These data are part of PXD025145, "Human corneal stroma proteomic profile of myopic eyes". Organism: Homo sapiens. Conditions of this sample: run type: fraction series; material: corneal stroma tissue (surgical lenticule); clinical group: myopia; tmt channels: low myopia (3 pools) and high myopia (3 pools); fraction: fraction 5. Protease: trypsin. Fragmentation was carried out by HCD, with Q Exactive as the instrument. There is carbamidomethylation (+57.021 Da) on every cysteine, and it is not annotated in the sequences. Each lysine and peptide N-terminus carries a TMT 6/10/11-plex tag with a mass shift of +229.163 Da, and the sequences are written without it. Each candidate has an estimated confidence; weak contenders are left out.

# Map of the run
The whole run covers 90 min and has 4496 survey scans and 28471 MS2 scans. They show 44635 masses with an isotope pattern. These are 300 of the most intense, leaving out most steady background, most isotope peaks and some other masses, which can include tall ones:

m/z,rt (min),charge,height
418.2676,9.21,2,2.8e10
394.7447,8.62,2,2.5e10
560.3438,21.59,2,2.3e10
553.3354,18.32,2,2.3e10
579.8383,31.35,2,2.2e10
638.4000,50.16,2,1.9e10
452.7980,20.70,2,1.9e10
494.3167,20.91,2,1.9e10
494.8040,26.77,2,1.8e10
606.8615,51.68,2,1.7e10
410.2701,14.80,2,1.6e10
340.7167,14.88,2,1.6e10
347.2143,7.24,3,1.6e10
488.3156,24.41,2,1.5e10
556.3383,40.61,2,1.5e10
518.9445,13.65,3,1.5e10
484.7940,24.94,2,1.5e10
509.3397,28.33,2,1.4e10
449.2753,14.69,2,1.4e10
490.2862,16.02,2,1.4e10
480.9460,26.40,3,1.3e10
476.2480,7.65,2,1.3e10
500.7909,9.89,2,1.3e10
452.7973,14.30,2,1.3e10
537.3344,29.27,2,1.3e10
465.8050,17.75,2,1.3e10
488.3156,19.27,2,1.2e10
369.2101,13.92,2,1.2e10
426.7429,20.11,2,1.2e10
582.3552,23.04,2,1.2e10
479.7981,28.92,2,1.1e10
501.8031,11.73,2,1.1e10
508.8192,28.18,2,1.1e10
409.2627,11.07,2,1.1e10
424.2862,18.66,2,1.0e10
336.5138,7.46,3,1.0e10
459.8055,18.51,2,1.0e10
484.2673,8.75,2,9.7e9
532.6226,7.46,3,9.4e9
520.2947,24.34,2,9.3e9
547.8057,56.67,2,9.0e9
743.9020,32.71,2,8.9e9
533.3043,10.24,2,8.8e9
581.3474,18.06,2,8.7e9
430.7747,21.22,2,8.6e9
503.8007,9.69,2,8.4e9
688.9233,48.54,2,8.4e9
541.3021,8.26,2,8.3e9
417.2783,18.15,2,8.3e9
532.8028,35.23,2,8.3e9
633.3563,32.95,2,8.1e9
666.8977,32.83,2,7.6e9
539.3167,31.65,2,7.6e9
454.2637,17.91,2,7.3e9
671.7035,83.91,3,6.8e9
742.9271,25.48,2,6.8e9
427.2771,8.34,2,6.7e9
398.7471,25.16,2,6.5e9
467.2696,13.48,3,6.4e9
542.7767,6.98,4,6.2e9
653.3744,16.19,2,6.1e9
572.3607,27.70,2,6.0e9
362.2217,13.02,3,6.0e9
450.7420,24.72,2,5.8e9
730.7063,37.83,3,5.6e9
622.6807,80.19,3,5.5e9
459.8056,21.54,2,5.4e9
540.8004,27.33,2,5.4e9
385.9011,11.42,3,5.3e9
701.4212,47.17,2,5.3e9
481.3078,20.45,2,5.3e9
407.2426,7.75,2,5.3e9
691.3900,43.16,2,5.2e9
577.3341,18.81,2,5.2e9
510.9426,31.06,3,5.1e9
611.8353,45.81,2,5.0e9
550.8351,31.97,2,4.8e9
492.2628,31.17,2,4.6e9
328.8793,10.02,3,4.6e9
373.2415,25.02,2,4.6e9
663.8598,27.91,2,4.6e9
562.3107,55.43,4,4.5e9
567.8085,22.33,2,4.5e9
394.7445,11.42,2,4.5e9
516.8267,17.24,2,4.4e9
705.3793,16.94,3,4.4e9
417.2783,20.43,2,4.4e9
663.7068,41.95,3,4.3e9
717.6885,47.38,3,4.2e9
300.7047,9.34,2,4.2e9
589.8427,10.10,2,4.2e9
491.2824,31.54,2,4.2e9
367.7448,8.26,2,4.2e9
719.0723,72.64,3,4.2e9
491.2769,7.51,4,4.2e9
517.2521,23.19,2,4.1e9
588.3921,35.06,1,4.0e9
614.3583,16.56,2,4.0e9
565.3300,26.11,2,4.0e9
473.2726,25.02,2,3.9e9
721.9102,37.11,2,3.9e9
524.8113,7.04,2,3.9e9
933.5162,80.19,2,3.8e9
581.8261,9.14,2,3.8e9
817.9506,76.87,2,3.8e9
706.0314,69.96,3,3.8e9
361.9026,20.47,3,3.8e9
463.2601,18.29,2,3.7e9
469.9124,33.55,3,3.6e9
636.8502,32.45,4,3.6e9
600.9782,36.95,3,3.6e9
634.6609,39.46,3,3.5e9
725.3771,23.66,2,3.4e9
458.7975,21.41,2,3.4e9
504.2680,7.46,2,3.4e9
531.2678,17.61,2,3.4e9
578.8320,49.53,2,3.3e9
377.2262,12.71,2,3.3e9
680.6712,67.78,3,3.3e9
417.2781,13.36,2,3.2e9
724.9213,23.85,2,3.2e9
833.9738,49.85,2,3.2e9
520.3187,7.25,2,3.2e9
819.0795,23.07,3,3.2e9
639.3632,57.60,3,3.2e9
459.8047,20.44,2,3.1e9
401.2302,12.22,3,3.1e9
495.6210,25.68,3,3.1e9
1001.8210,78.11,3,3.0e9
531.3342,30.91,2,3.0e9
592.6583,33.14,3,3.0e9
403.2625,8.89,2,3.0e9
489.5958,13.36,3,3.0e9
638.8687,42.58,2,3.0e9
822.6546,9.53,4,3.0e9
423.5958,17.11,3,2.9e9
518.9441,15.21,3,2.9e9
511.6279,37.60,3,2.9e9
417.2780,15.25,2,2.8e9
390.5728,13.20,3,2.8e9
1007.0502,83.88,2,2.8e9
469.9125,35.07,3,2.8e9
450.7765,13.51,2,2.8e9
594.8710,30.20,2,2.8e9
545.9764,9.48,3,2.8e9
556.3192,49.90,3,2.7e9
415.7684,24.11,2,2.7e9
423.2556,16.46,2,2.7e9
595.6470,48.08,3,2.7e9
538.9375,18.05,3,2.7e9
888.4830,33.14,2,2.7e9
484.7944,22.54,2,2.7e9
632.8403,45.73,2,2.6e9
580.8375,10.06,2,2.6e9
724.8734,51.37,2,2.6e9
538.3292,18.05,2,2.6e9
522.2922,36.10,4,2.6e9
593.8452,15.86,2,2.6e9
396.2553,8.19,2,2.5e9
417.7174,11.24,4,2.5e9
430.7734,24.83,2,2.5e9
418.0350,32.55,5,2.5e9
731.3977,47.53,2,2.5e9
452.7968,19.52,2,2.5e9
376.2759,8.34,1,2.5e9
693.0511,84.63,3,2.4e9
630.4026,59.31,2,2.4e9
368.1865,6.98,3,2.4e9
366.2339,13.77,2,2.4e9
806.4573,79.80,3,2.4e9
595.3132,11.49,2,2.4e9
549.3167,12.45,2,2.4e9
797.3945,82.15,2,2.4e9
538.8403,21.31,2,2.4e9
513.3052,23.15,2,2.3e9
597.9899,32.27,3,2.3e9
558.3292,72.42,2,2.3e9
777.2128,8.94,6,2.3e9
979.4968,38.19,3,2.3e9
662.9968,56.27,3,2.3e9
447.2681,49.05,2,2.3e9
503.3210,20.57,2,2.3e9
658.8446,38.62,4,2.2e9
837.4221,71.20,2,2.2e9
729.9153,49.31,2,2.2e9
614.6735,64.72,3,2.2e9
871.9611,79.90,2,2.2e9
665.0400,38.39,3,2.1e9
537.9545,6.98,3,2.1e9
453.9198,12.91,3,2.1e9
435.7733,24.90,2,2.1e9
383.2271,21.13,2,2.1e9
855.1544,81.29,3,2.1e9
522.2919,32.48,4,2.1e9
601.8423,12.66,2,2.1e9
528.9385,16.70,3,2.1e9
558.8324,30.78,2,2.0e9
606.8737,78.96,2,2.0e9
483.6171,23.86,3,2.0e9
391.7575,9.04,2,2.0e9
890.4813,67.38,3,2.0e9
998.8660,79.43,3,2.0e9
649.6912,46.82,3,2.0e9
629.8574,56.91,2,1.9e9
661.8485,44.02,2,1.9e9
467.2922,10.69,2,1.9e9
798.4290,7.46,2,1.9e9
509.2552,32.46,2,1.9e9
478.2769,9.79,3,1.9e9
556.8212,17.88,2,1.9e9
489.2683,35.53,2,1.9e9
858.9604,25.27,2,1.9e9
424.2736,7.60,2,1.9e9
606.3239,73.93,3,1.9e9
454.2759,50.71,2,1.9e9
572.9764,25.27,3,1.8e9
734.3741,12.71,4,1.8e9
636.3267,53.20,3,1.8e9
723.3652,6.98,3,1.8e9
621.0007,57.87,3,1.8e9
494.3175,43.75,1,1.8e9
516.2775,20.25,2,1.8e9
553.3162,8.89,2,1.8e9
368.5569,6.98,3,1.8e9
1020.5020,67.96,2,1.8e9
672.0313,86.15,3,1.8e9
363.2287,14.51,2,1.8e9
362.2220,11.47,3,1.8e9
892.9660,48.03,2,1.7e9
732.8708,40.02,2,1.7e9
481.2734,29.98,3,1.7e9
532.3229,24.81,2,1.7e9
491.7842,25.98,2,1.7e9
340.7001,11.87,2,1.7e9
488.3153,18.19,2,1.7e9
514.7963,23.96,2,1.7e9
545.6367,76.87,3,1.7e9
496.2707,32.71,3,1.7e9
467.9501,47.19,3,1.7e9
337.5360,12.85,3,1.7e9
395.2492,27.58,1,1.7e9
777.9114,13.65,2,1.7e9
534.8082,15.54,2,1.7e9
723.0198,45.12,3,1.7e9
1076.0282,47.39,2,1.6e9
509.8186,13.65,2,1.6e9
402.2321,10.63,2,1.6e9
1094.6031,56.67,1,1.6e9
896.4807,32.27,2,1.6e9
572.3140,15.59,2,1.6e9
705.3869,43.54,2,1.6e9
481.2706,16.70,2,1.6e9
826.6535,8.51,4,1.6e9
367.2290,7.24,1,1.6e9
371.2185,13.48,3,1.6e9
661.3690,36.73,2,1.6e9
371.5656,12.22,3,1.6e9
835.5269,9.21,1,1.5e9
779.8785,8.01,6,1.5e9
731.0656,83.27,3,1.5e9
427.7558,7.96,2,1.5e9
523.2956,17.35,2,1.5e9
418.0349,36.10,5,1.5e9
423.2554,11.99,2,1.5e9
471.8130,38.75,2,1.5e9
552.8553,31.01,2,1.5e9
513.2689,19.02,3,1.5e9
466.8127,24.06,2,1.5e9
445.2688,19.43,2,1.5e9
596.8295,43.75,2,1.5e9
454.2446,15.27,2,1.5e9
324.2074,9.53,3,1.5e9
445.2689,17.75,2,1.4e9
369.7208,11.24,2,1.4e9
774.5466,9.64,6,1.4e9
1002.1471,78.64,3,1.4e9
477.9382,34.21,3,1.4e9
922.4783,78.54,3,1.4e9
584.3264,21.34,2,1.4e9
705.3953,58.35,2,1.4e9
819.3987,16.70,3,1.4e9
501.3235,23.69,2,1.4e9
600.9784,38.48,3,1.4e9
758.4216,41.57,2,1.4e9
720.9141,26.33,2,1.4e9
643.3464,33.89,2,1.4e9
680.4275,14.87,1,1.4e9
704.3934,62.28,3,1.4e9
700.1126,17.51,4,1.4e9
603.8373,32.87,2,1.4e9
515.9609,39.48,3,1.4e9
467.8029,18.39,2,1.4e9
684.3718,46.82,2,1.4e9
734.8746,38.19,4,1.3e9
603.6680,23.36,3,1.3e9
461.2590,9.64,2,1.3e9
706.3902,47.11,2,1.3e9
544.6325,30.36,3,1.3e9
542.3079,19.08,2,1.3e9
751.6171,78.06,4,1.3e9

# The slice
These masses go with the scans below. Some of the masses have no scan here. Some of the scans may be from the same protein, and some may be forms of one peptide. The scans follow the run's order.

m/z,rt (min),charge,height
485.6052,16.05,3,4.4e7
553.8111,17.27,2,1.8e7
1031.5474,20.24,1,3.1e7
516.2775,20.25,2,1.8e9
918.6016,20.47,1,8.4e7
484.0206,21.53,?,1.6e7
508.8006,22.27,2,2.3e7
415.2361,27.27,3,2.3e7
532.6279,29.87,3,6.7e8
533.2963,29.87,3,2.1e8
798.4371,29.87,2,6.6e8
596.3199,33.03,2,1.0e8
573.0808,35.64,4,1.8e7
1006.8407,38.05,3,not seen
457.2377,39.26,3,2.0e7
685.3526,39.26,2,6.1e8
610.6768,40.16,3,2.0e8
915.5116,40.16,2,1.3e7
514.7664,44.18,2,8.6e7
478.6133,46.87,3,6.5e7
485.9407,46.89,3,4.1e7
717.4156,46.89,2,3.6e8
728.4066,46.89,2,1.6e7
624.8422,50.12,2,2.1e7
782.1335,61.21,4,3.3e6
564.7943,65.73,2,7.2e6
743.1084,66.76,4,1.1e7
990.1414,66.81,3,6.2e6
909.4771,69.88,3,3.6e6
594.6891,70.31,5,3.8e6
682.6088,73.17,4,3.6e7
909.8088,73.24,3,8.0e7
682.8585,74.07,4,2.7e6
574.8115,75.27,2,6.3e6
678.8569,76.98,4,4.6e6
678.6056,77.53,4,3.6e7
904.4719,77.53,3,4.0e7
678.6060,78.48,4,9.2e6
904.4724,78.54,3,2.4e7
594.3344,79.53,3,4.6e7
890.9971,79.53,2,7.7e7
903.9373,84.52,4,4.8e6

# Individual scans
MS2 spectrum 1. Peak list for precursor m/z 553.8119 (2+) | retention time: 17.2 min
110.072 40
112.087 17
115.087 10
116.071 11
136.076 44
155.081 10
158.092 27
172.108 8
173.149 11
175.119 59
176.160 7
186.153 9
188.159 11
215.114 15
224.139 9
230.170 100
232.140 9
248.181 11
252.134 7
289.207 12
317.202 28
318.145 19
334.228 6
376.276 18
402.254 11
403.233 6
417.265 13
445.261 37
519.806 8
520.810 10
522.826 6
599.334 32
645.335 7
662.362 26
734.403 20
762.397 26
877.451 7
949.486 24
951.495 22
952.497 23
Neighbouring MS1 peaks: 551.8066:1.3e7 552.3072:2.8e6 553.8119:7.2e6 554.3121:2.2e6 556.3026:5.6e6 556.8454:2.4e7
Annotation: 230.170 is cleaved tag | 175.119 is y1+ | 136.076 is imm Y | 445.261 is b2+ | 599.334 is b4+ | 317.202 is b1+ | 158.092 is y1-NH3+ | 662.362 is y6+ | 762.397 is b5+ | 734.403 is a5+ | 318.145 is internal PGY | 112.087 is imm R-NH3 | 215.114 is y2-NH3+ | 417.265 is a2+ | 289.207 is a1+ | 155.081 is internal PG | 232.140 is y2+ | 645.335 is y6-NH3+
Ranking: {"SQPGYIGR": "99%"}

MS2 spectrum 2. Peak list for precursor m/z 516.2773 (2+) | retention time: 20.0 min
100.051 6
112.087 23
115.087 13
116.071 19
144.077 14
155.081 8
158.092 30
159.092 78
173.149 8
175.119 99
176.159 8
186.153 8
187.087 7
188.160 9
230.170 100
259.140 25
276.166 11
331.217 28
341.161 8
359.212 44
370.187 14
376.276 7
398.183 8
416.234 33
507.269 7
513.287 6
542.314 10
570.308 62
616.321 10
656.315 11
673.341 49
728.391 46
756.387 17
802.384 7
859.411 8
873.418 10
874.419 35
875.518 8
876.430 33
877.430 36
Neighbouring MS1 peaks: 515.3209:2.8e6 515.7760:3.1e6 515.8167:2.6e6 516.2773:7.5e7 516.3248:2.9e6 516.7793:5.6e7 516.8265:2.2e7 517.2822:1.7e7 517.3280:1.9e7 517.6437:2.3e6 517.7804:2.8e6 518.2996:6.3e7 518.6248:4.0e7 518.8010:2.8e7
Annotation: 230.170 is cleaved tag | 175.119 is y1+ | 159.092 is imm W | 570.308 is b4+ | 673.341 is y6+ | 728.391 is a5+ | 359.212 is b1+ | 416.234 is b2+ | 158.092 is y1-NH3+ | 331.217 is a1+ | 259.140 is y2-NH3+ | 112.087 is imm R-NH3 | 756.387 is b5+ | 656.315 is y6-NH3+ | 276.166 is y2+ | 542.314 is a4+ | 616.321 is y5+ | 341.161 is internal PGW | 155.081 is internal GP | 398.183 is internal GPGW | 507.269 is parent-H2O++ | 513.287 is b3+
Ranking: {"EGPGWTR": "99%"}

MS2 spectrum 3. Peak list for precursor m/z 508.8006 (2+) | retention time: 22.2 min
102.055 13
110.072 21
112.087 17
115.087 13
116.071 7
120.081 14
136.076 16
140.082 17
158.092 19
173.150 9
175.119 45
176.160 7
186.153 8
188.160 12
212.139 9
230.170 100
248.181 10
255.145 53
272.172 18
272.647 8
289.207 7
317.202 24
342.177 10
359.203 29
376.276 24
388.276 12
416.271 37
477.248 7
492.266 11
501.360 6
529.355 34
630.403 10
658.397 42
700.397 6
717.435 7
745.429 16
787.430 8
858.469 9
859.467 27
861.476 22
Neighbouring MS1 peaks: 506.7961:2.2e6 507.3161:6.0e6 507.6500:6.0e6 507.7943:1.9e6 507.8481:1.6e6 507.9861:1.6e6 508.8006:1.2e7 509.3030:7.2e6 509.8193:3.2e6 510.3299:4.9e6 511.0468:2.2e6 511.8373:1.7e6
Annotation: 230.170 is cleaved tag | 255.145 is y2-NH3+ | 175.119 is y1+ | 658.397 is b4+ | 416.271 is b2+ | 529.355 is b3+ | 359.203 is y3+ | 317.202 is b1+ | 158.092 is y1-NH3+ | 272.172 is y2+ | 112.087 is imm R-NH3 | 745.429 is b5+ | 102.055 is imm E | 388.276 is a2+ | 630.403 is a4+ | 342.177 is y3-NH3+ | 289.207 is a1+ | 717.435 is a5+ | 501.360 is a3+ | 700.397 is y6+
Ranking: {"SVLESPR": "99%"}

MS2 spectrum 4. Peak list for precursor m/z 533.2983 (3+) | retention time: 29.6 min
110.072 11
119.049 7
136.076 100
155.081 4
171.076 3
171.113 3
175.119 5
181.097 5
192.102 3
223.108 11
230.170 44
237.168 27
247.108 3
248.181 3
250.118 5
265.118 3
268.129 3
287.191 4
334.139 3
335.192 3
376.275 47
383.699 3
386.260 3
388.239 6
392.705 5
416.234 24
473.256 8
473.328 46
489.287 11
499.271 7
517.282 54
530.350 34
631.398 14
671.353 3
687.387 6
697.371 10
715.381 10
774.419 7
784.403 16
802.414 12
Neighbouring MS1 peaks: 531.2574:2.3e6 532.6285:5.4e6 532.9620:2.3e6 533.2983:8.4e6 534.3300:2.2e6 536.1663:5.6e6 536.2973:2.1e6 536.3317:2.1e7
Annotation: 136.076 is imm Y | 517.282 is b3+ | 376.275 is y1+ | 473.328 is y2+ | 230.170 is cleaved tag | 530.350 is y3+ | 237.168 is y2++ | 416.234 is b2+ | 784.403 is b6-H2O+ | 631.398 is y4+ | 802.414 is b6+ | 489.287 is a3+ | 697.371 is b5-H2O+ | 715.381 is b5+ | 499.271 is b3-H2O+ | 774.419 is a6+ | 388.239 is a2+ | 687.387 is a5+ | 287.191 is b1+ | 155.081 is internal GP | 247.108 is internal YT-H2O | 265.118 is internal YT
Ranking: {"GETPTSYTGPK isolated at M+2": "99%"}

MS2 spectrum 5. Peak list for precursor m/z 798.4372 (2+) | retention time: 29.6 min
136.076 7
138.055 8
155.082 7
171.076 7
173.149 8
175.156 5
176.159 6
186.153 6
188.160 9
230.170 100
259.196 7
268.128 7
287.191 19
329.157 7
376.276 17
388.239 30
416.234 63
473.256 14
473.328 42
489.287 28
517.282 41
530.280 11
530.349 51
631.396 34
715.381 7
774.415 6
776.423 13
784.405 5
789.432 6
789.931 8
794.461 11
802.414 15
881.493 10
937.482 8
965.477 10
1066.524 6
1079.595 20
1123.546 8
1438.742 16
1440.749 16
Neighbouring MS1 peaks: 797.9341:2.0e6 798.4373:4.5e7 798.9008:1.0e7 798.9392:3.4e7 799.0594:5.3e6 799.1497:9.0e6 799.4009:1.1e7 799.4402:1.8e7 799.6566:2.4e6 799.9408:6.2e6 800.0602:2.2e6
Annotation: 230.170 is cleaved tag | 416.234 is b2+ | 530.349 is y3+ | 473.328 is y2+ | 517.282 is b3+ | 631.396 is y4+ | 388.239 is a2+ | 489.287 is a3+ | 1079.595 is y8+ | 287.191 is b1+ | 376.276 is y1+ | 802.414 is b6+ | 794.461 is y5+ | 965.477 is b7+ | 881.493 is y6+ | 789.931 is parent-NH3++ | 1123.546 is b9+ | 937.482 is a7+ | 715.381 is b5+ | 155.082 is internal GP | 136.076 is imm Y | 259.196 is a1+ | 774.415 is a6+ | 789.432 is parent-H2O++ | 1066.524 is b8+ | 784.405 is b6-H2O+
Ranking: {"GETPTSYTGPK": "99%"}

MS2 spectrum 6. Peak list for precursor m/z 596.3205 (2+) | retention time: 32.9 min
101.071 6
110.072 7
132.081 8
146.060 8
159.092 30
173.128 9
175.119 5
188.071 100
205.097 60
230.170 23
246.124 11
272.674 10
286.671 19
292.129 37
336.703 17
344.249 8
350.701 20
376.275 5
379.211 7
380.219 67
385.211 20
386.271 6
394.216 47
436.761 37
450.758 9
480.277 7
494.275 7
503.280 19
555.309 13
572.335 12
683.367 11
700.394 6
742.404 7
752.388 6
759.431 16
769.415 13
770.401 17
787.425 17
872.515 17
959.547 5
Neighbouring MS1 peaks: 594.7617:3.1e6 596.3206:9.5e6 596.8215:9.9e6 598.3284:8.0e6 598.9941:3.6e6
Annotation: 205.097 is y1+ | 394.216 is b5++ | 292.129 is y2+ | 159.092 is imm W | 230.170 is cleaved tag | 350.701 is b4++ | 385.211 is b5-H2O++ | 787.425 is b5+ | 770.401 is b5-NH3+ | 759.431 is a5+ | 555.309 is b3-NH3+ | 769.415 is b5-H2O+ | 572.335 is b3+ | 683.367 is b4-NH3+ | 450.758 is b6++ | 494.275 is b7++ | 386.271 is b1+ | 700.394 is b4+ | 101.071 is imm Q
Ranking: {"RGEQSISW": "99%"}

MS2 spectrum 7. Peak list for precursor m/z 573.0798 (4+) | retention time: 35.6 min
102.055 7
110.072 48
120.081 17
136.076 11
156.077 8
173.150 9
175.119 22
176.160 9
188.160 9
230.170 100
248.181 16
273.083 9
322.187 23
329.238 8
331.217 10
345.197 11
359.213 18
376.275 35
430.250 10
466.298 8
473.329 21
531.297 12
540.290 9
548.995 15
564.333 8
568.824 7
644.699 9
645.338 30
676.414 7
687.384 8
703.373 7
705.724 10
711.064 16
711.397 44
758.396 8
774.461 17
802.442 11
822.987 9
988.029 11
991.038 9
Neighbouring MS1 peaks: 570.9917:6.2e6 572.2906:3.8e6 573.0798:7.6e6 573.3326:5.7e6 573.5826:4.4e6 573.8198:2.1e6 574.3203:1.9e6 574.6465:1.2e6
Annotation: 230.170 is cleaved tag | 376.275 is y1+ | 645.338 is b4+ | 473.329 is y2+ | 359.213 is b1+ | 774.461 is y9++ | 548.995 is y10+++ | 531.297 is b3+ | 430.250 is b2+ | 331.217 is a1+ | 822.987 is y10++ | 102.055 is imm E | 568.824 is parent-NH3++++
Ranking: {"EATNPPVIQEEKPK with a sodium ion in place of a proton (+21.982 Da); the site is not settled": "90%"}

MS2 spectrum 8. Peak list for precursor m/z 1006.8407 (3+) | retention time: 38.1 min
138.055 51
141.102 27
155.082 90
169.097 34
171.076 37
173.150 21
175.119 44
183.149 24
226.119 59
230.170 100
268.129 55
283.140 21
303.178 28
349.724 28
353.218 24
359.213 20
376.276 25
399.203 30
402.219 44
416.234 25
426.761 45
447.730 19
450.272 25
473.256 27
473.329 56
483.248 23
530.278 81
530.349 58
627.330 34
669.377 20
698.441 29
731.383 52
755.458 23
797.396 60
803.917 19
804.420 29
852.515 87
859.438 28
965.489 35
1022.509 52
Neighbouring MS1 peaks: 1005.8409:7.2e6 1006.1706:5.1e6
Annotation: 230.170 is cleaved tag | 530.278 is b4+ | 797.396 is b7+ | 226.119 is internal AGP | 268.129 is internal GPP(ox) | 1022.509 is b9+ | 402.219 is b2+ | 175.119 is y1+ | 627.330 is b5+ | 473.256 is b3+ | 283.140 is internal GQP
Ranking: {"GDAGPP(ox)GQPGIRGPAGHP(ox)GPPGADGAQGRR": "10%", "GDAGPP(ox)GQPGIRGPAGHPGPP(ox)GADGAQGRR": "10%", "GDAGPP(ox)GQP(ox)GIRGPAGHPGPPGADGAQGRR": "10%"}
The site of the modification is ambiguous.

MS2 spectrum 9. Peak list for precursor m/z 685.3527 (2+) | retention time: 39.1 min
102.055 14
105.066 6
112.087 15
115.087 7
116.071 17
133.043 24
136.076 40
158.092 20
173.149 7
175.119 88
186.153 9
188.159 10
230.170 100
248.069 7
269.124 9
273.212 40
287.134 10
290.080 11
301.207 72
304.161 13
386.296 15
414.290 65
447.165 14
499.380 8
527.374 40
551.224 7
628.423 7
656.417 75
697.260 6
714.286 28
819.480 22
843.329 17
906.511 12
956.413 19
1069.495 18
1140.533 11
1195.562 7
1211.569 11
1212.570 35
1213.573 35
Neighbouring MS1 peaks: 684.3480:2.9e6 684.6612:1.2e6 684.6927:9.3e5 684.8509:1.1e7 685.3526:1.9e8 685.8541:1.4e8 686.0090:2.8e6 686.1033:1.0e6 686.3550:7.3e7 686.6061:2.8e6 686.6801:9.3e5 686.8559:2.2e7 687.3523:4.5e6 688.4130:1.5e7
Annotation: 230.170 is cleaved tag | 175.119 is y1+ | 656.417 is b4+ | 301.207 is b1+ | 414.290 is b2+ | 136.076 is imm Y | 527.374 is b3+ | 273.212 is a1+ | 714.286 is y5+ | 133.043 is imm C(cam) | 819.480 is b5+ | 158.092 is y1-NH3+ | 956.413 is y7+ | 1069.495 is y8+ | 843.329 is y6+ | 386.296 is a2+ | 112.087 is imm R-NH3 | 447.165 is y3-NH3+ | 102.055 is imm E | 304.161 is y2+ | 906.511 is b6+ | 290.080 is internal CE | 287.134 is y2-NH3+ | 499.380 is a3+ | 551.224 is y4+ | 628.423 is a4+ | 248.069 is internal SC | 697.260 is y5-NH3+
Ranking: {"ALIEYSCER": "99%"}

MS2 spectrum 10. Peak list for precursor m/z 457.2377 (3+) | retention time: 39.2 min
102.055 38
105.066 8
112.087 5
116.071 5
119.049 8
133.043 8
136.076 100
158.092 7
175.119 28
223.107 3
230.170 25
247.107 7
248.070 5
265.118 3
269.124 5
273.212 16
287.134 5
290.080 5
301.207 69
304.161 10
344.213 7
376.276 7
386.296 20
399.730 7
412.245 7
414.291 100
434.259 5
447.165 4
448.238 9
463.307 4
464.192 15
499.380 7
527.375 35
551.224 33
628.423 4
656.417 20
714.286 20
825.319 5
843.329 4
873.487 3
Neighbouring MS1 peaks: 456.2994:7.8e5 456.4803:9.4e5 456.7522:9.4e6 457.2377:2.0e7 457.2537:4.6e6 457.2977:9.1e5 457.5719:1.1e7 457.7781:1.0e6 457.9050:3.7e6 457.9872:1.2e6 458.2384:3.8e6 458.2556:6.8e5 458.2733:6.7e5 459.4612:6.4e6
Same neutral mass as scan 9, in a different charge state and at about the same time. The peaks in common include scan 9's b2+, b3+, b4+, y1+, y2+, y4+, y5+ and y6+.
Annotation: 136.076 is imm Y | 414.291 is b2+ | 301.207 is b1+ | 102.055 is imm E | 527.375 is b3+ | 551.224 is y4+ | 175.119 is y1+ | 230.170 is cleaved tag | 386.296 is a2+ | 714.286 is y5+ | 656.417 is b4+ | 273.212 is a1+ | 464.192 is y3+ | 304.161 is y2+ | 133.043 is imm C(cam) | 499.380 is a3+ | 158.092 is y1-NH3+ | 248.070 is internal SC | 825.319 is y6-H2O+ | 287.134 is y2-NH3+ | 290.080 is internal CE | 112.087 is imm R-NH3 | 628.423 is a4+ | 447.165 is y3-NH3+ | 843.329 is y6+
Ranking: {"ALIEYSCER": "99%"}

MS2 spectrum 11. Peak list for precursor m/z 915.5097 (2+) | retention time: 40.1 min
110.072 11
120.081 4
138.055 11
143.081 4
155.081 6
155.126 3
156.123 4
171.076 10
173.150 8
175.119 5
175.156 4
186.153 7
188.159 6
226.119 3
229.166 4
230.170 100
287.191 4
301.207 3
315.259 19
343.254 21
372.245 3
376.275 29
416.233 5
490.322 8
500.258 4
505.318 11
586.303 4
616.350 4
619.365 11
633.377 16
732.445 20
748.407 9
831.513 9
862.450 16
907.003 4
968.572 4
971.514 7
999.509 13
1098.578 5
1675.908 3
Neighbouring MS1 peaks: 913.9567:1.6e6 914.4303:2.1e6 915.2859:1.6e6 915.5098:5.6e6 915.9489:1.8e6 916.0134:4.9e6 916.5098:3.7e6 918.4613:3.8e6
Annotation: 230.170 is cleaved tag | 376.275 is y1+ | 343.254 is b1+ | 732.445 is y4+ | 315.259 is a1+ | 633.377 is y3+ | 862.450 is b5+ | 999.509 is b6+ | 110.072 is imm H | 505.318 is y2+ | 619.365 is b3+ | 748.407 is b4+ | 831.513 is y5+ | 490.322 is b2+ | 971.514 is a6+ | 1098.578 is b7+ | 500.258 is b6++ | 120.081 is imm F | 616.350 is y3-NH3+ | 968.572 is y6+ | 907.003 is parent-NH3++
Ranking: {"IFEENHVVQEK": "99%"}

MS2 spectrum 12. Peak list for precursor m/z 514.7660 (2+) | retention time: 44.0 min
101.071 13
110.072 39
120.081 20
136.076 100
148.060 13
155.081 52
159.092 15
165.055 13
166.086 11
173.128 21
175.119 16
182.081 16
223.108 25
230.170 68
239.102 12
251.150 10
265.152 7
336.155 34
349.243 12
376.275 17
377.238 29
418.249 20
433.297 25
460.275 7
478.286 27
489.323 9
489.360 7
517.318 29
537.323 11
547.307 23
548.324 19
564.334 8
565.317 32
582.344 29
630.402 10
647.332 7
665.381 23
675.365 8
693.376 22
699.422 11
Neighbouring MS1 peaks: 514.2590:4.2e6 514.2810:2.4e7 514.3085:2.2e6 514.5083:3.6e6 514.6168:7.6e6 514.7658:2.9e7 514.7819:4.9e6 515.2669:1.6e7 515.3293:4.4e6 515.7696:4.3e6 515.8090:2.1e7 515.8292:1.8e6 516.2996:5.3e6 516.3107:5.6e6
Annotation: 136.076 is imm Y | 230.170 is cleaved tag | 155.081 is internal PG | 336.155 is y3+ | 565.317 is b3+ | 377.238 is b1+ | 478.286 is b2+ | 665.381 is a4+ | 547.307 is b3-H2O+ | 693.376 is b4+ | 120.081 is imm F | 182.081 is y1+ | 101.071 is imm Q | 349.243 is a1+ | 239.102 is y2+ | 537.323 is a3+ | 675.365 is b4-H2O+ | 460.275 is b2-H2O+
Ranking: {"FTSQPGY": "99%"}

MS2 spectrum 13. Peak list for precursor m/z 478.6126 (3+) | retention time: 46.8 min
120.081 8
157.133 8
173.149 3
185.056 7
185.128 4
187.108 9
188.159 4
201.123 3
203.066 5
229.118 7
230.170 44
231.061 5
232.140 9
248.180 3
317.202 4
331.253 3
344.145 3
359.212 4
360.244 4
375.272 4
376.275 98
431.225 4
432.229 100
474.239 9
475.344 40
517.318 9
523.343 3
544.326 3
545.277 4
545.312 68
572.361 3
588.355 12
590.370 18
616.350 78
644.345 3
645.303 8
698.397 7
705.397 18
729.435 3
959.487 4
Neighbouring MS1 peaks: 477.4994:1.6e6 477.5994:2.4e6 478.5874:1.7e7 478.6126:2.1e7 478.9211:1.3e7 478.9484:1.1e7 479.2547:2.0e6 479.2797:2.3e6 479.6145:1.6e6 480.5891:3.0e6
Annotation: 432.229 is b2+ | 376.275 is y1+ | 616.350 is b4+ | 545.312 is b3+ | 230.170 is cleaved tag | 475.344 is y2+ | 705.397 is y4+ | 590.370 is y3+ | 588.355 is a4+ | 517.318 is a3+ | 157.133 is internal IA-CO | 229.118 is internal DI | 203.066 is internal DD-CO | 231.061 is internal DD | 959.487 is b7+ | 317.202 is b1+ | 185.128 is internal IA | 344.145 is internal IDD | 201.123 is internal DI-CO | 729.435 is b5+ | 572.361 is y3-H2O+
Ranking: {"SDIAIDDVK": "99%"}

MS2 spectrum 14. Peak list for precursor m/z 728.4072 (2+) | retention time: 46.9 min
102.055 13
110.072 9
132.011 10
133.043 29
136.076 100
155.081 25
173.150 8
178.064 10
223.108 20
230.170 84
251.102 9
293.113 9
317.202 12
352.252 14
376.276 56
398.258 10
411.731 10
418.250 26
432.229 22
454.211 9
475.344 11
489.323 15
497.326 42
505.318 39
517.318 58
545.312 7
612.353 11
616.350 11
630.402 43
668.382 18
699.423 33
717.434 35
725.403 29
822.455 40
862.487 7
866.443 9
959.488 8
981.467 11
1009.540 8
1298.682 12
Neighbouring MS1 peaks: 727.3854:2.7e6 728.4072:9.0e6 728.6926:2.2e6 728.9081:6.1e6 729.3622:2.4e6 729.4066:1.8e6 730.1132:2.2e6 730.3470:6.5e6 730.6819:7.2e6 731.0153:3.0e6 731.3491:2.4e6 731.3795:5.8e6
Against scan 13, this peptide measures about 21.98 Da heavier. The peaks in common include that scan's b1+, b2+, b3+, b4+, y1+ and y2+. Shifted by that mass: that scan's b7+ to 981.467, y3+ to 612.353.
Annotation: 230.170 is cleaved tag | 517.318 is a3+ | 376.276 is y1+ | 822.455 is y5-H2O+ | 432.229 is b2+ | 317.202 is b1+ | 616.350 is b4+ | 612.353 is y3+ | 981.467 is b7+ | 475.344 is y2+ | 411.731 is y5-H2O++ | 545.312 is b3+
Ranking: {"SDIAIDDVK plus a sodium ion in place of a proton (+21.982 Da), site not determined": "90%"}

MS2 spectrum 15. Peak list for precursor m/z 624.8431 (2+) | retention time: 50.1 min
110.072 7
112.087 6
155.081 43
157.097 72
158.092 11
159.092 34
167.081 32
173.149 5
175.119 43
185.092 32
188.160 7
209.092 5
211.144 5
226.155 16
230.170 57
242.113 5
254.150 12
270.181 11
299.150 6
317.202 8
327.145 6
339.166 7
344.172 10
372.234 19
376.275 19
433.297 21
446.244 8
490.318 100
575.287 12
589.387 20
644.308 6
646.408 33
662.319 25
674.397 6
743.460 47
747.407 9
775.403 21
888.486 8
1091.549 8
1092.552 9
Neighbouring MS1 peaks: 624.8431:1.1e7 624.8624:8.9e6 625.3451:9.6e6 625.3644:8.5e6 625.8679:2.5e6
Annotation: 230.170 is cleaved tag | 175.119 is y1+ | 159.092 is imm W | 662.319 is b4+ | 775.403 is b5+ | 575.287 is b3+ | 158.092 is y1-NH3+ | 344.172 is y2-NH3+ | 747.407 is a5+ | 888.486 is b6+ | 446.244 is b2+ | 317.202 is b1+ | 112.087 is imm R-NH3 | 674.397 is y5+ | 644.308 is b4-H2O+
Ranking: {"SEESLLWR": "99%"}

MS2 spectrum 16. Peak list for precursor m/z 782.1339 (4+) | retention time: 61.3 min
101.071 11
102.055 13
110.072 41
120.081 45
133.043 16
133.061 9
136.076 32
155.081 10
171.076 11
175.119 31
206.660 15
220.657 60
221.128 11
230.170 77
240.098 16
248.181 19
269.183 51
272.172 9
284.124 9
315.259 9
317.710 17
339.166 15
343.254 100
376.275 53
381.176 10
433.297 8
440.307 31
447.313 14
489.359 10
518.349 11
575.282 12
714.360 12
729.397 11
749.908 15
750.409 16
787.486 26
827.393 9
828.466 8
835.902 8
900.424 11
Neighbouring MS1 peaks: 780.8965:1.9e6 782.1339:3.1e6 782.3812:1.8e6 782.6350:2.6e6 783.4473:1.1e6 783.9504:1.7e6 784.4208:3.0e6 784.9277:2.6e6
Annotation: 343.254 is b1+ | 230.170 is cleaved tag | 120.081 is imm F | 440.307 is b2+ | 175.119 is y1+ | 133.043 is imm C(cam) | 102.055 is imm E | 714.360 is y9++ | 575.282 is internal PPPPGE | 101.071 is imm Q | 900.424 is y12++ | 381.176 is internal PPGE | 315.259 is a1+ | 827.393 is y11-NH3++ | 284.124 is internal PGE | 835.902 is y11++
Ranking: {"LPPPPGECTFEQDECTFTQEKR isolated at M+1": "90%"}

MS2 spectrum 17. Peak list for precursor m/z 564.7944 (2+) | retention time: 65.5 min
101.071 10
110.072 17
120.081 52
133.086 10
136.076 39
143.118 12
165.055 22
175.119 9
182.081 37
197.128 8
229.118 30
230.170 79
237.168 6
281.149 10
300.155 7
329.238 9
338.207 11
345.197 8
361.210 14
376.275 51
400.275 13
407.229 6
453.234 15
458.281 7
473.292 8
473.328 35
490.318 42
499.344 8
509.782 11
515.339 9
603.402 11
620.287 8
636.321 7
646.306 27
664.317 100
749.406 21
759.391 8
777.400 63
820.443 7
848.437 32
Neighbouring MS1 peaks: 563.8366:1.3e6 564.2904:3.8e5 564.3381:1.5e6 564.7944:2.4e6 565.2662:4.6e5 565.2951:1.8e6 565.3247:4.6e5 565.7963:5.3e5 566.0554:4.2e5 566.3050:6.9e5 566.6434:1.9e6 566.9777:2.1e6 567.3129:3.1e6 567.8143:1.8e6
Annotation: 664.317 is b4+ | 230.170 is cleaved tag | 777.400 is b5+ | 136.076 is imm Y | 182.081 is y1+ | 848.437 is b6+ | 646.306 is b4-H2O+ | 749.406 is a5+ | 361.210 is b1+ | 281.149 is y2+ | 759.391 is b5-H2O+ | 636.321 is a4+ | 820.443 is a6+
Ranking: {"MSDTLAVY": "99%"}

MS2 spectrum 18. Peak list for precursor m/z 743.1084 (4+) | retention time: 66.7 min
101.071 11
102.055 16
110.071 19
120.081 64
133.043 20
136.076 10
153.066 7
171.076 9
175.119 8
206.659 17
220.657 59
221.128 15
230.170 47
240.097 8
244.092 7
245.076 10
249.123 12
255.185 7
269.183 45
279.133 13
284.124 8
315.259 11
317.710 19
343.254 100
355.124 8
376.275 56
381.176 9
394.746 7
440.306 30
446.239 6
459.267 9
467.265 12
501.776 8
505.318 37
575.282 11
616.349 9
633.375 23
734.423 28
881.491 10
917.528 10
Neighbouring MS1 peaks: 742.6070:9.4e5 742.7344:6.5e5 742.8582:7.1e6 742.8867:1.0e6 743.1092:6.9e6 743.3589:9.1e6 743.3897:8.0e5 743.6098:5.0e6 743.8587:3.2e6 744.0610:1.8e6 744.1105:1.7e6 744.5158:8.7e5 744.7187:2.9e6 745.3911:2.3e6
Annotation: 343.254 is b1+ | 120.081 is imm F | 376.275 is y1+ | 230.170 is cleaved tag | 505.318 is y2+ | 440.306 is b2+ | 734.423 is y4+ | 633.375 is y3+ | 133.043 is imm C(cam) | 102.055 is imm E | 221.128 is internal TF-CO | 249.123 is internal TF | 315.259 is a1+ | 575.282 is internal PPPPGE | 101.071 is imm Q | 881.491 is y5+ | 917.528 is b7+ | 245.076 is internal DE | 616.349 is y3-NH3+ | 381.176 is internal PPGE | 284.124 is internal PGE | 244.092 is internal QD | 446.239 is internal PPPPG
Ranking: {"LPPPPGECTFEQDECTFTQEK isolated at M+1": "90%"}

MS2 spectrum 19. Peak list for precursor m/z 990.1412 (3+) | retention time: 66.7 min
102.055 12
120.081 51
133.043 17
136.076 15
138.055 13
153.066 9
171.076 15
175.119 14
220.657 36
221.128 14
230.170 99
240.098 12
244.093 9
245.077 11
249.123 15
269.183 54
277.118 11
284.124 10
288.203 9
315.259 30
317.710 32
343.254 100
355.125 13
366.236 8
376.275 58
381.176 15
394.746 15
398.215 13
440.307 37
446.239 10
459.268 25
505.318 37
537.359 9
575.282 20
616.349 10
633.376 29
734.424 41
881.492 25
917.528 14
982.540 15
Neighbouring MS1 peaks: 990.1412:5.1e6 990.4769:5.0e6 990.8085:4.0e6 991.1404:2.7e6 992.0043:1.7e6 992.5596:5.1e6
Annotation: 343.254 is b1+ | 230.170 is cleaved tag | 376.275 is y1+ | 120.081 is imm F | 734.424 is y4+ | 505.318 is y2+ | 440.307 is b2+ | 315.259 is a1+ | 633.376 is y3+ | 881.492 is y5+ | 575.282 is internal PPPPGE | 133.043 is imm C(cam) | 381.176 is internal PPGE | 982.540 is y6+ | 249.123 is internal TF | 917.528 is b7+ | 221.128 is internal TF-CO | 102.055 is imm E | 277.118 is internal FE | 245.077 is internal DE | 616.349 is y3-NH3+ | 446.239 is internal PPPPG | 284.124 is internal PGE | 537.359 is b3+ | 244.093 is internal QD
Ranking: {"LPPPPGECTFEQDECTFTQEK": "99%"}

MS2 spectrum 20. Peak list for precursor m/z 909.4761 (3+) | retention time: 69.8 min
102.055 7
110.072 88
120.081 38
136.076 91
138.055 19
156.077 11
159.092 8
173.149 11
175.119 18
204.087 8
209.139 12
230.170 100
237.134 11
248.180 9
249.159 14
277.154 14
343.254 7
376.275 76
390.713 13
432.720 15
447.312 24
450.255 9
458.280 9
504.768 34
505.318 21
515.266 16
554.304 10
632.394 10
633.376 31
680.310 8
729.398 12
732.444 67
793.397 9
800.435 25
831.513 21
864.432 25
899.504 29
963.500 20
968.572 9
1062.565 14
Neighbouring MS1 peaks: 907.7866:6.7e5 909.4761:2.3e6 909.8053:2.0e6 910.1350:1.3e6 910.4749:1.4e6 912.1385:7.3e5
Relative to scan 11, the neutral mass is about 896.40 Da heavier. Shared peaks include that scan's y1+, y2+, y3+, y4+, y5+ and y6+.
Annotation: 230.170 is cleaved tag | 136.076 is imm Y | 110.072 is imm H | 376.275 is y1+ | 732.444 is y4+ | 120.081 is imm F | 633.376 is y3+ | 899.504 is b7-CH4SO+ | 800.435 is b6-CH4SO+ | 864.432 is b6+ | 831.513 is y5+ | 505.318 is y2+ | 963.500 is b7+ | 515.266 is b3-CH4SO+ | 1062.565 is b8-CH4SO+ | 249.159 is internal YI-CO | 277.154 is internal YI | 729.398 is b5-CH4SO+ | 209.139 is internal HV-CO | 237.134 is internal HV | 793.397 is b5+ | 968.572 is y6+ | 680.310 is b4+ | 102.055 is imm E
Ranking: {"M(ox)SDTLAVYIFEENHVVQEK": "99%"}

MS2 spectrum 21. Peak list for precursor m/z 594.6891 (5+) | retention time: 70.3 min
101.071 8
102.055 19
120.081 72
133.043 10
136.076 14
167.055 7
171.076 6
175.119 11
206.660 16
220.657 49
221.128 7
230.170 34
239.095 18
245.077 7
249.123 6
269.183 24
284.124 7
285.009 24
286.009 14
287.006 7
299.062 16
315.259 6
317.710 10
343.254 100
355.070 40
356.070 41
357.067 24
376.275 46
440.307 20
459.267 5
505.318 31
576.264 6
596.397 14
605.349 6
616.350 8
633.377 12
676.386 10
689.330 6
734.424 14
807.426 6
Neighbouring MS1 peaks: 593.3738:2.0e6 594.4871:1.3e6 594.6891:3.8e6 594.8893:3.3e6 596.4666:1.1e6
Annotation: 343.254 is b1+ | 120.081 is imm F | 376.275 is y1+ | 230.170 is cleaved tag | 505.318 is y2+ | 440.307 is b2+ | 102.055 is imm E | 734.424 is y4+ | 633.377 is y3+ | 133.043 is imm C(cam) | 101.071 is imm Q | 616.350 is y3-NH3+ | 284.124 is internal PGE | 315.259 is a1+
Ranking: {"LPPPPGECTFEQDECTFTQEK isolated at M+1": "90%"}

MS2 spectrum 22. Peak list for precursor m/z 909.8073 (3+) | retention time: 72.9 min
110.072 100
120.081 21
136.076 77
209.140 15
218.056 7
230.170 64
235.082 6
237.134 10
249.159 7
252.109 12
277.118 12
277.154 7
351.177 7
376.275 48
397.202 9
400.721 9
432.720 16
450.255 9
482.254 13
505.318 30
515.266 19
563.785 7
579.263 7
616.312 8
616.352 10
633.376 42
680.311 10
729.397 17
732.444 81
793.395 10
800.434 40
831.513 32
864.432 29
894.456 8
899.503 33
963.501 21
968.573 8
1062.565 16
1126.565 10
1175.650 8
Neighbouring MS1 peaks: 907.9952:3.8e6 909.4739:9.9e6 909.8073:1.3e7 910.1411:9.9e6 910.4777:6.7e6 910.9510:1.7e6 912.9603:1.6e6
Annotation: 110.072 is imm H | 732.444 is y4+ | 136.076 is imm Y | 230.170 is cleaved tag | 376.275 is y1+ | 633.376 is y3+ | 800.434 is b6-CH4SO+ | 899.503 is b7-CH4SO+ | 831.513 is y5+ | 505.318 is y2+ | 864.432 is b6+ | 963.501 is b7+ | 120.081 is imm F | 515.266 is b3-CH4SO+ | 729.397 is b5-CH4SO+ | 1062.565 is b8-CH4SO+ | 209.140 is internal HV-CO | 252.109 is internal NH | 277.118 is internal FE | 237.134 is internal HV | 680.311 is b4+ | 793.395 is b5+ | 1126.565 is b8+ | 616.352 is y3-NH3+ | 968.573 is y6+ | 616.312 is b4-CH4SO+ | 1175.650 is b9-CH4SO+ | 249.159 is internal YI-CO | 277.154 is internal YI | 579.263 is b3+ | 351.177 is internal NHV
Ranking: {"M(ox)SDTLAVYIFEENHVVQEK isolated at M+1": "90%", "M(ox)SDTLAVYIFEEN(deam)HVVQEK": "5%"}
Deamidation and a 13C precursor both add about 1 Da.

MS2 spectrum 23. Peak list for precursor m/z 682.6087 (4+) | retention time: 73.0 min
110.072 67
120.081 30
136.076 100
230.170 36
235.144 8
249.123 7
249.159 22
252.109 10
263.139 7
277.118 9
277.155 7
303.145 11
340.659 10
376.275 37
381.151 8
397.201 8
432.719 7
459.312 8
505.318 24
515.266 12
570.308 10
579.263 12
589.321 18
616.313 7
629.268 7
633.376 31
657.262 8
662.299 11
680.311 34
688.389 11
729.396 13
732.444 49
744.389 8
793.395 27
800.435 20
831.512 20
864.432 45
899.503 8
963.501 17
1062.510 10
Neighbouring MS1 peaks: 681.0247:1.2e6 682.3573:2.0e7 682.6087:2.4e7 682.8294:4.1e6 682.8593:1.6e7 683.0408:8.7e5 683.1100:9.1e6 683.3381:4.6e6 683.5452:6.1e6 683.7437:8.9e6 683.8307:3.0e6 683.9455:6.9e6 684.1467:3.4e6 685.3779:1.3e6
Annotation: 136.076 is imm Y | 110.072 is imm H | 732.444 is y4+ | 864.432 is b6+ | 376.275 is y1+ | 230.170 is cleaved tag | 680.311 is b4+ | 633.376 is y3+ | 120.081 is imm F | 793.395 is b5+ | 505.318 is y2+ | 249.159 is internal YI-CO | 831.512 is y5+ | 800.435 is b6-CH4SO+ | 963.501 is b7+ | 729.396 is b5-CH4SO+ | 515.266 is b3-CH4SO+ | 579.263 is b3+ | 662.299 is b4-H2O+ | 252.109 is internal NH | 277.118 is internal FE | 744.389 is y10++ | 235.144 is internal VY-CO | 381.151 is internal ENH | 899.503 is b7-CH4SO+ | 263.139 is internal VY | 249.123 is internal FE-CO | 616.313 is b4-CH4SO+ | 277.155 is internal YI
Ranking: {"M(ox)SDTLAVYIFEENHVVQEK isolated at M+1": "99%"}

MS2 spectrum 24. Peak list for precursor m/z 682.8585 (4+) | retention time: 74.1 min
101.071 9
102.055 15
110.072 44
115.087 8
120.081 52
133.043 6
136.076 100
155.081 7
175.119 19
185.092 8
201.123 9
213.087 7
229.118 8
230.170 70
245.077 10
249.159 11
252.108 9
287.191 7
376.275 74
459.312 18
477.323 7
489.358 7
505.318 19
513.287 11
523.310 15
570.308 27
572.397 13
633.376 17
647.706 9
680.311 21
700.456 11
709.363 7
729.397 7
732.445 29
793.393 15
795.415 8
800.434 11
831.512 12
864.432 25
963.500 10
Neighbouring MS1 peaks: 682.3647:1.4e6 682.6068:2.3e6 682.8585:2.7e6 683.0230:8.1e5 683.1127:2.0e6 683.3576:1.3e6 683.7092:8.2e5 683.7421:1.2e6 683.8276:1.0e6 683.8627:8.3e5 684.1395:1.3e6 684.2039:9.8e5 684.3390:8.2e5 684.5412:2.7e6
Annotation: 136.076 is imm Y | 376.275 is y1+ | 230.170 is cleaved tag | 120.081 is imm F | 110.072 is imm H | 732.445 is y4+ | 864.432 is b6+ | 680.311 is b4+ | 505.318 is y2+ | 633.376 is y3+ | 102.055 is imm E | 793.393 is b5+ | 831.512 is y5+ | 800.434 is b6-CH4SO+ | 963.500 is b7+ | 252.108 is internal NH | 101.071 is imm Q | 729.397 is b5-CH4SO+
Ranking: {"M(ox)SDTLAVYIFEENHVVQEK isolated at M+2": "95%"}

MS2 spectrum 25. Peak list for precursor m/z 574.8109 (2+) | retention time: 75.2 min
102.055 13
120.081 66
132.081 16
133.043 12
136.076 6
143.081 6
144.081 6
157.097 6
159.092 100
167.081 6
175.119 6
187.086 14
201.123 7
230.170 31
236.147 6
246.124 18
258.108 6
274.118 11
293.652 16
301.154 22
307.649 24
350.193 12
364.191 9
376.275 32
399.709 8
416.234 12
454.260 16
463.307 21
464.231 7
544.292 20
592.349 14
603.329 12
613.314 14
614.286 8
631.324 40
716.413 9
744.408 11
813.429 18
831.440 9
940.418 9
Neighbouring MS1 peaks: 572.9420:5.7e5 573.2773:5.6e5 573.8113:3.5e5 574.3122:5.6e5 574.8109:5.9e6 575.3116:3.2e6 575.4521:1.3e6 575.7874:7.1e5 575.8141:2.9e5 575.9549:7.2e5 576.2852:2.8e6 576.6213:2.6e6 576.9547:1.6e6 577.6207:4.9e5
Annotation: 159.092 is imm W | 631.324 is b4+ | 230.170 is cleaved tag | 544.292 is b3+ | 813.429 is b6-H2O+ | 613.314 is b4-H2O+ | 102.055 is imm E | 416.234 is b2+ | 603.329 is a4+ | 744.408 is b5+ | 716.413 is a5+ | 831.440 is b6+
Ranking: {"GEQSISWL": "98%"}

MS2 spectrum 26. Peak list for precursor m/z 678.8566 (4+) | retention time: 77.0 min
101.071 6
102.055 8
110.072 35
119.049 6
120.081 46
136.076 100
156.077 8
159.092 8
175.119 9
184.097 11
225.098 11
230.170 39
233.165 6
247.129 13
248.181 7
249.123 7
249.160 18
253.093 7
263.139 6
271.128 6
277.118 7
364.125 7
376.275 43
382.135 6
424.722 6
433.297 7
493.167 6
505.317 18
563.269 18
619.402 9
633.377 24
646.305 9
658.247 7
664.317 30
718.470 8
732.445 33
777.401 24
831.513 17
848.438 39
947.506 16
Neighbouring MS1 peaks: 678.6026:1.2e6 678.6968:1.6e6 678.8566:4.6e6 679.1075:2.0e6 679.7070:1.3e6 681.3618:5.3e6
Annotation: 136.076 is imm Y | 120.081 is imm F | 376.275 is y1+ | 848.438 is b6+ | 230.170 is cleaved tag | 110.072 is imm H | 732.445 is y4+ | 664.317 is b4+ | 633.377 is y3+ | 777.401 is b5+ | 505.317 is y2+ | 563.269 is b3+ | 831.513 is y5+ | 947.506 is b7+ | 225.098 is internal N(deam)H-CO | 646.305 is b4-H2O+ | 102.055 is imm E | 364.125 is internal EN(deam)H-H2O | 253.093 is internal N(deam)H | 277.118 is internal FE | 249.123 is internal FE-CO | 382.135 is internal EN(deam)H | 263.139 is internal VY | 101.071 is imm Q
Ranking: {"MSDTLAVYIFEEN(deam)HVVQEK isolated at M+1": "85%", "MSDTLAVYIFEENHVVQEK isolated at M+2": "5%"}
Deamidation and a 13C precursor both add about 1 Da.

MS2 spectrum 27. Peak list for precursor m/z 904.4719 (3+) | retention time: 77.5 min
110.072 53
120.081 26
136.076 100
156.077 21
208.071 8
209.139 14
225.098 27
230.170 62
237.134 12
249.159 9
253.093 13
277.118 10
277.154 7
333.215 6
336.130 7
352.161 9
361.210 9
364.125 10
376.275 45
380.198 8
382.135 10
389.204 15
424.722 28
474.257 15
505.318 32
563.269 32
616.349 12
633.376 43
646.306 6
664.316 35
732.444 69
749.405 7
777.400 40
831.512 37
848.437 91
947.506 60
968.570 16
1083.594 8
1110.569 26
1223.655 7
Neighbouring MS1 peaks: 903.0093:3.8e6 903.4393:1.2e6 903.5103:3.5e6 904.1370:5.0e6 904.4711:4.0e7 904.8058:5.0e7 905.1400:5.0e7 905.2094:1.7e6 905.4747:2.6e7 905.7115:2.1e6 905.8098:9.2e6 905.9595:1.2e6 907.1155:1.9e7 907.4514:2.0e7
Against scan 20, this peptide measures about 15.01 Da lighter. Shared peaks include scan 20's y1+, y2+, y3+, y4+, y5+ and y6+.
Annotation: 136.076 is imm Y | 848.437 is b6+ | 732.444 is y4+ | 230.170 is cleaved tag | 947.506 is b7+ | 110.072 is imm H | 376.275 is y1+ | 633.376 is y3+ | 777.400 is b5+ | 831.512 is y5+ | 664.316 is b4+ | 505.318 is y2+ | 563.269 is b3+ | 225.098 is internal N(deam)H-CO | 120.081 is imm F | 1110.569 is b8+ | 968.570 is y6+ | 209.139 is internal HV-CO | 253.093 is internal N(deam)H | 237.134 is internal HV | 616.349 is y3-NH3+ | 364.125 is internal EN(deam)H-H2O | 277.118 is internal FE | 382.135 is internal EN(deam)H | 361.210 is b1+ | 249.159 is internal YI-CO | 352.161 is internal N(deam)HV | 1083.594 is y7+ | 1223.655 is b9+ | 277.154 is internal YI | 749.405 is a5+ | 333.215 is a1+ | 646.306 is b4-H2O+
Ranking: {"MSDTLAVYIFEEN(deam)HVVQEK": "98%"}

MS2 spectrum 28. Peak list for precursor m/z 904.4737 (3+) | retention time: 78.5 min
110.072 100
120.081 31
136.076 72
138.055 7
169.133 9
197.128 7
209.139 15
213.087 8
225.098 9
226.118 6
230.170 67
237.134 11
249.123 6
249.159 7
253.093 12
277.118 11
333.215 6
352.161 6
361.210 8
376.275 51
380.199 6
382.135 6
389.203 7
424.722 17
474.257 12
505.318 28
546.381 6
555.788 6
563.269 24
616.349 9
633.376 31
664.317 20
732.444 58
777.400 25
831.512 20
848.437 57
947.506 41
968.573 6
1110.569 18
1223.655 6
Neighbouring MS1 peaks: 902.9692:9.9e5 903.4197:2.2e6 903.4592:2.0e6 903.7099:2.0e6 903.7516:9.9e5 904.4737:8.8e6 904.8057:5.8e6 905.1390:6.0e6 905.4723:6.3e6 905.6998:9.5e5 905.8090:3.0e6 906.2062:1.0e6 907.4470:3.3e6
Same precursor as scan 27. Shared peaks include scan 27's b8+, b9+, y1+, y2+, y3+, y4+, y5+ and y6+.
Annotation: 110.072 is imm H | 136.076 is imm Y | 230.170 is cleaved tag | 732.444 is y4+ | 848.437 is b6+ | 376.275 is y1+ | 947.506 is b7+ | 120.081 is imm F | 633.376 is y3+ | 505.318 is y2+ | 777.400 is b5+ | 563.269 is b3+ | 664.317 is b4+ | 831.512 is y5+ | 1110.569 is b8+ | 209.139 is internal HV-CO | 253.093 is internal N(deam)H | 237.134 is internal HV | 277.118 is internal FE | 225.098 is internal N(deam)H-CO | 616.349 is y3-NH3+ | 361.210 is b1+ | 352.161 is internal N(deam)HV | 968.573 is y6+ | 382.135 is internal EN(deam)H | 249.123 is internal FE-CO | 333.215 is a1+ | 1223.655 is b9+
Ranking: {"MSDTLAVYIFEEN(deam)HVVQEK": "55%", "MSDTLAVYIFEENHVVQEK isolated at M+1": "40%"}
Deamidation and a 13C precursor both add about 1 Da.

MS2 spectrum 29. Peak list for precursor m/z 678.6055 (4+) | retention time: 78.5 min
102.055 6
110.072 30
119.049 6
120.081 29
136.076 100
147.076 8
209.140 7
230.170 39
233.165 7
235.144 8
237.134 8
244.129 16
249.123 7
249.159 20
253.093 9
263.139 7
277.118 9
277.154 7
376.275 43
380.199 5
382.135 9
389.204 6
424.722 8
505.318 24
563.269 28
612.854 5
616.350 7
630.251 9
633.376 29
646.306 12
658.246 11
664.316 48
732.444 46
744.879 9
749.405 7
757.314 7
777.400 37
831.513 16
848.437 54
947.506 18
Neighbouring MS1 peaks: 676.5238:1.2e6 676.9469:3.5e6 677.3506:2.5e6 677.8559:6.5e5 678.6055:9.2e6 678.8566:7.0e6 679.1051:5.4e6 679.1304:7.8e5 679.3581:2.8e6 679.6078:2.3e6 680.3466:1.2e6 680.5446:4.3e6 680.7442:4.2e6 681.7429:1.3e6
The same neutral mass as scan 27, at another charge. Shared peaks include that scan's b5+, b6+, b7+, y1+, y2+, y3+, y4+ and y5+.
Annotation: 136.076 is imm Y | 848.437 is b6+ | 664.316 is b4+ | 732.444 is y4+ | 376.275 is y1+ | 230.170 is cleaved tag | 777.400 is b5+ | 110.072 is imm H | 120.081 is imm F | 633.376 is y3+ | 563.269 is b3+ | 505.318 is y2+ | 249.159 is internal YI-CO | 947.506 is b7+ | 831.513 is y5+ | 646.306 is b4-H2O+ | 253.093 is internal N(deam)H | 382.135 is internal EN(deam)H | 277.118 is internal FE | 744.879 is y10++ | 235.144 is internal VY-CO | 237.134 is internal HV | 249.123 is internal FE-CO | 277.154 is internal YI | 209.140 is internal HV-CO | 616.350 is y3-NH3+ | 749.405 is a5+ | 263.139 is internal VY | 102.055 is imm E
Ranking: {"MSDTLAVYIFEEN(deam)HVVQEK": "90%"}

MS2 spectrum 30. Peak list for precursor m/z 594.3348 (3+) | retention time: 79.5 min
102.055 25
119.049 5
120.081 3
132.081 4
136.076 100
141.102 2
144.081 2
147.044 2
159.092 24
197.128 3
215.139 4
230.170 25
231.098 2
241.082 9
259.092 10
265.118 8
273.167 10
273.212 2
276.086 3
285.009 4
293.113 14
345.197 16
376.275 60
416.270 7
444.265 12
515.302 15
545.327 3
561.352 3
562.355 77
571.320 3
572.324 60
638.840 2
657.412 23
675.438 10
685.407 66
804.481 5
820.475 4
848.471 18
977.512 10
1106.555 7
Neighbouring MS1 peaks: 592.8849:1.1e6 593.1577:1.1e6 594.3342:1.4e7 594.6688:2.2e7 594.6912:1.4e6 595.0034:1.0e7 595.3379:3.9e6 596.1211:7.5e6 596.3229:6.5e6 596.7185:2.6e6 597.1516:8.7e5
Annotation: 136.076 is imm Y | 562.355 is y2+ | 685.407 is b5+ | 572.324 is b4+ | 376.275 is y1+ | 102.055 is imm E | 230.170 is cleaved tag | 159.092 is imm W | 657.412 is a5+ | 848.471 is b6+ | 345.197 is b1+ | 515.302 is b3+ | 293.113 is internal YE | 444.265 is b2+ | 977.512 is b7+ | 675.438 is y3+ | 273.167 is y2-NH3++ | 259.092 is internal EE | 241.082 is internal EE-H2O | 265.118 is internal YE-CO | 416.270 is a2+ | 1106.555 is b8+ | 804.481 is y4+ | 820.475 is a6+ | 545.327 is y2-NH3+ | 231.098 is internal EE-CO
Ranking: {"DVAGLYEEIWK": "99%"}

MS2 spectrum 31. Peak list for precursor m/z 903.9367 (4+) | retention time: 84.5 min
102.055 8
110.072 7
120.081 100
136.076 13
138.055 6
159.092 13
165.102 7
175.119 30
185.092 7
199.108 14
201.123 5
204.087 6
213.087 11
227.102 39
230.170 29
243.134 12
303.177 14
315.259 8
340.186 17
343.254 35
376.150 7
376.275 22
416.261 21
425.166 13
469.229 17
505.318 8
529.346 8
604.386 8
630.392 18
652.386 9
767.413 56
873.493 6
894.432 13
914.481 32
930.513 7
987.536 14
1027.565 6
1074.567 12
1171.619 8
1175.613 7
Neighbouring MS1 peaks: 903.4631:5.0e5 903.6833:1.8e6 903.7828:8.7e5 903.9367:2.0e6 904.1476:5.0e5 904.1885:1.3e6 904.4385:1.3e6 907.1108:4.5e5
Annotation: no assignments
Ranking: not identified

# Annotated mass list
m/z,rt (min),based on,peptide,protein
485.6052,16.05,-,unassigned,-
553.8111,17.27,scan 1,SQPGYIGR,MAMDC2
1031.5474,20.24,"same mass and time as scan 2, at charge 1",EGPGWTR,MAMDC2
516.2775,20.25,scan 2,EGPGWTR,MAMDC2
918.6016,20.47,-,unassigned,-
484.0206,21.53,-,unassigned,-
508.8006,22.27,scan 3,SVLESPR,MAMDC2
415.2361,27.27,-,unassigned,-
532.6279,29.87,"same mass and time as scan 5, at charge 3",GETPTSYTGPK,MAMDC2
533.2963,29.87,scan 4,GETPTSYTGPK isolated at M+2,MAMDC2
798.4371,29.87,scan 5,GETPTSYTGPK,MAMDC2
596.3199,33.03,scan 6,RGEQSISW,MAMDC2
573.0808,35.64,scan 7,"EATNPPVIQEEKPK, carrying a sodium ion in place of a proton (+21.982 Da) at an undetermined site",PDIA3
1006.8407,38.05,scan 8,GDAGPP(ox)GQPGIRGPAGHP(ox)GPPGADGAQGRR (only a guess),"COL5A3, if the peptide is right"
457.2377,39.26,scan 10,ALIEYSCER,MAMDC2
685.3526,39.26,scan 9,ALIEYSCER,MAMDC2
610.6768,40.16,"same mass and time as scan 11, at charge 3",IFEENHVVQEK,MAMDC2
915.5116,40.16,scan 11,IFEENHVVQEK,MAMDC2
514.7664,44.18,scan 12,FTSQPGY,MAMDC2
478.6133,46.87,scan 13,SDIAIDDVK,MAMDC2
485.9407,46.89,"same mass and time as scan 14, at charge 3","SDIAIDDVK, carrying a sodium ion in place of a proton (+21.982 Da) at an undetermined site",MAMDC2
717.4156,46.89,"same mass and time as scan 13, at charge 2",SDIAIDDVK,MAMDC2
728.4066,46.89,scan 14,"SDIAIDDVK and a sodium ion in place of a proton (+21.982 Da), position not fixed by the fragments",MAMDC2
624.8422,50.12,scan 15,SEESLLWR,MAMDC2
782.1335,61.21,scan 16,LPPPPGECTFEQDECTFTQEKR isolated at M+1,MAMDC2
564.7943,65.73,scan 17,MSDTLAVY,MAMDC2
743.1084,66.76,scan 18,LPPPPGECTFEQDECTFTQEK isolated at M+1,MAMDC2
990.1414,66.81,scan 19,LPPPPGECTFEQDECTFTQEK,MAMDC2
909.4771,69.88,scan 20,M(ox)SDTLAVYIFEENHVVQEK,MAMDC2
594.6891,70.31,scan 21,LPPPPGECTFEQDECTFTQEK isolated at M+1,MAMDC2
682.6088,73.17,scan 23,M(ox)SDTLAVYIFEENHVVQEK isolated at M+1,MAMDC2
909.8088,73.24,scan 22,M(ox)SDTLAVYIFEENHVVQEK isolated at M+1,MAMDC2
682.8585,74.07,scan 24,M(ox)SDTLAVYIFEENHVVQEK isolated at M+2,MAMDC2
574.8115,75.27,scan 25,GEQSISWL,MAMDC2
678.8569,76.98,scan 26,MSDTLAVYIFEEN(deam)HVVQEK isolated at M+1,MAMDC2
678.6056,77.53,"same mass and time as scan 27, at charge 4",MSDTLAVYIFEEN(deam)HVVQEK,MAMDC2
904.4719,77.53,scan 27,MSDTLAVYIFEEN(deam)HVVQEK,MAMDC2
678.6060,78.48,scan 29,MSDTLAVYIFEEN(deam)HVVQEK,MAMDC2
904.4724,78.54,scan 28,MSDTLAVYIFEEN(deam)HVVQEK (uncertain),MAMDC2
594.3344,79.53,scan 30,DVAGLYEEIWK,MAMDC2
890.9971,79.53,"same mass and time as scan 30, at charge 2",DVAGLYEEIWK,MAMDC2
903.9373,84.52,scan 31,unassigned,-

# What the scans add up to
- Scans 1, 2, 3, 4, 5, 6, 9, 10, 11, 12, 13, 14, 15, 16, 17, 18, 19, 20, 21, 22, 23, 24, 25, 26, 27, 28, 29 and 30: 16 peptides of MAM domain-containing protein 2 (MAMDC2, Q7Z304). These scans cover residues 267-277, 356-362, 389-398, 424-442, 445-451, 502-523, 533-543, 607-614, 616-624, 626-634 and 650-658 of its 686 residues.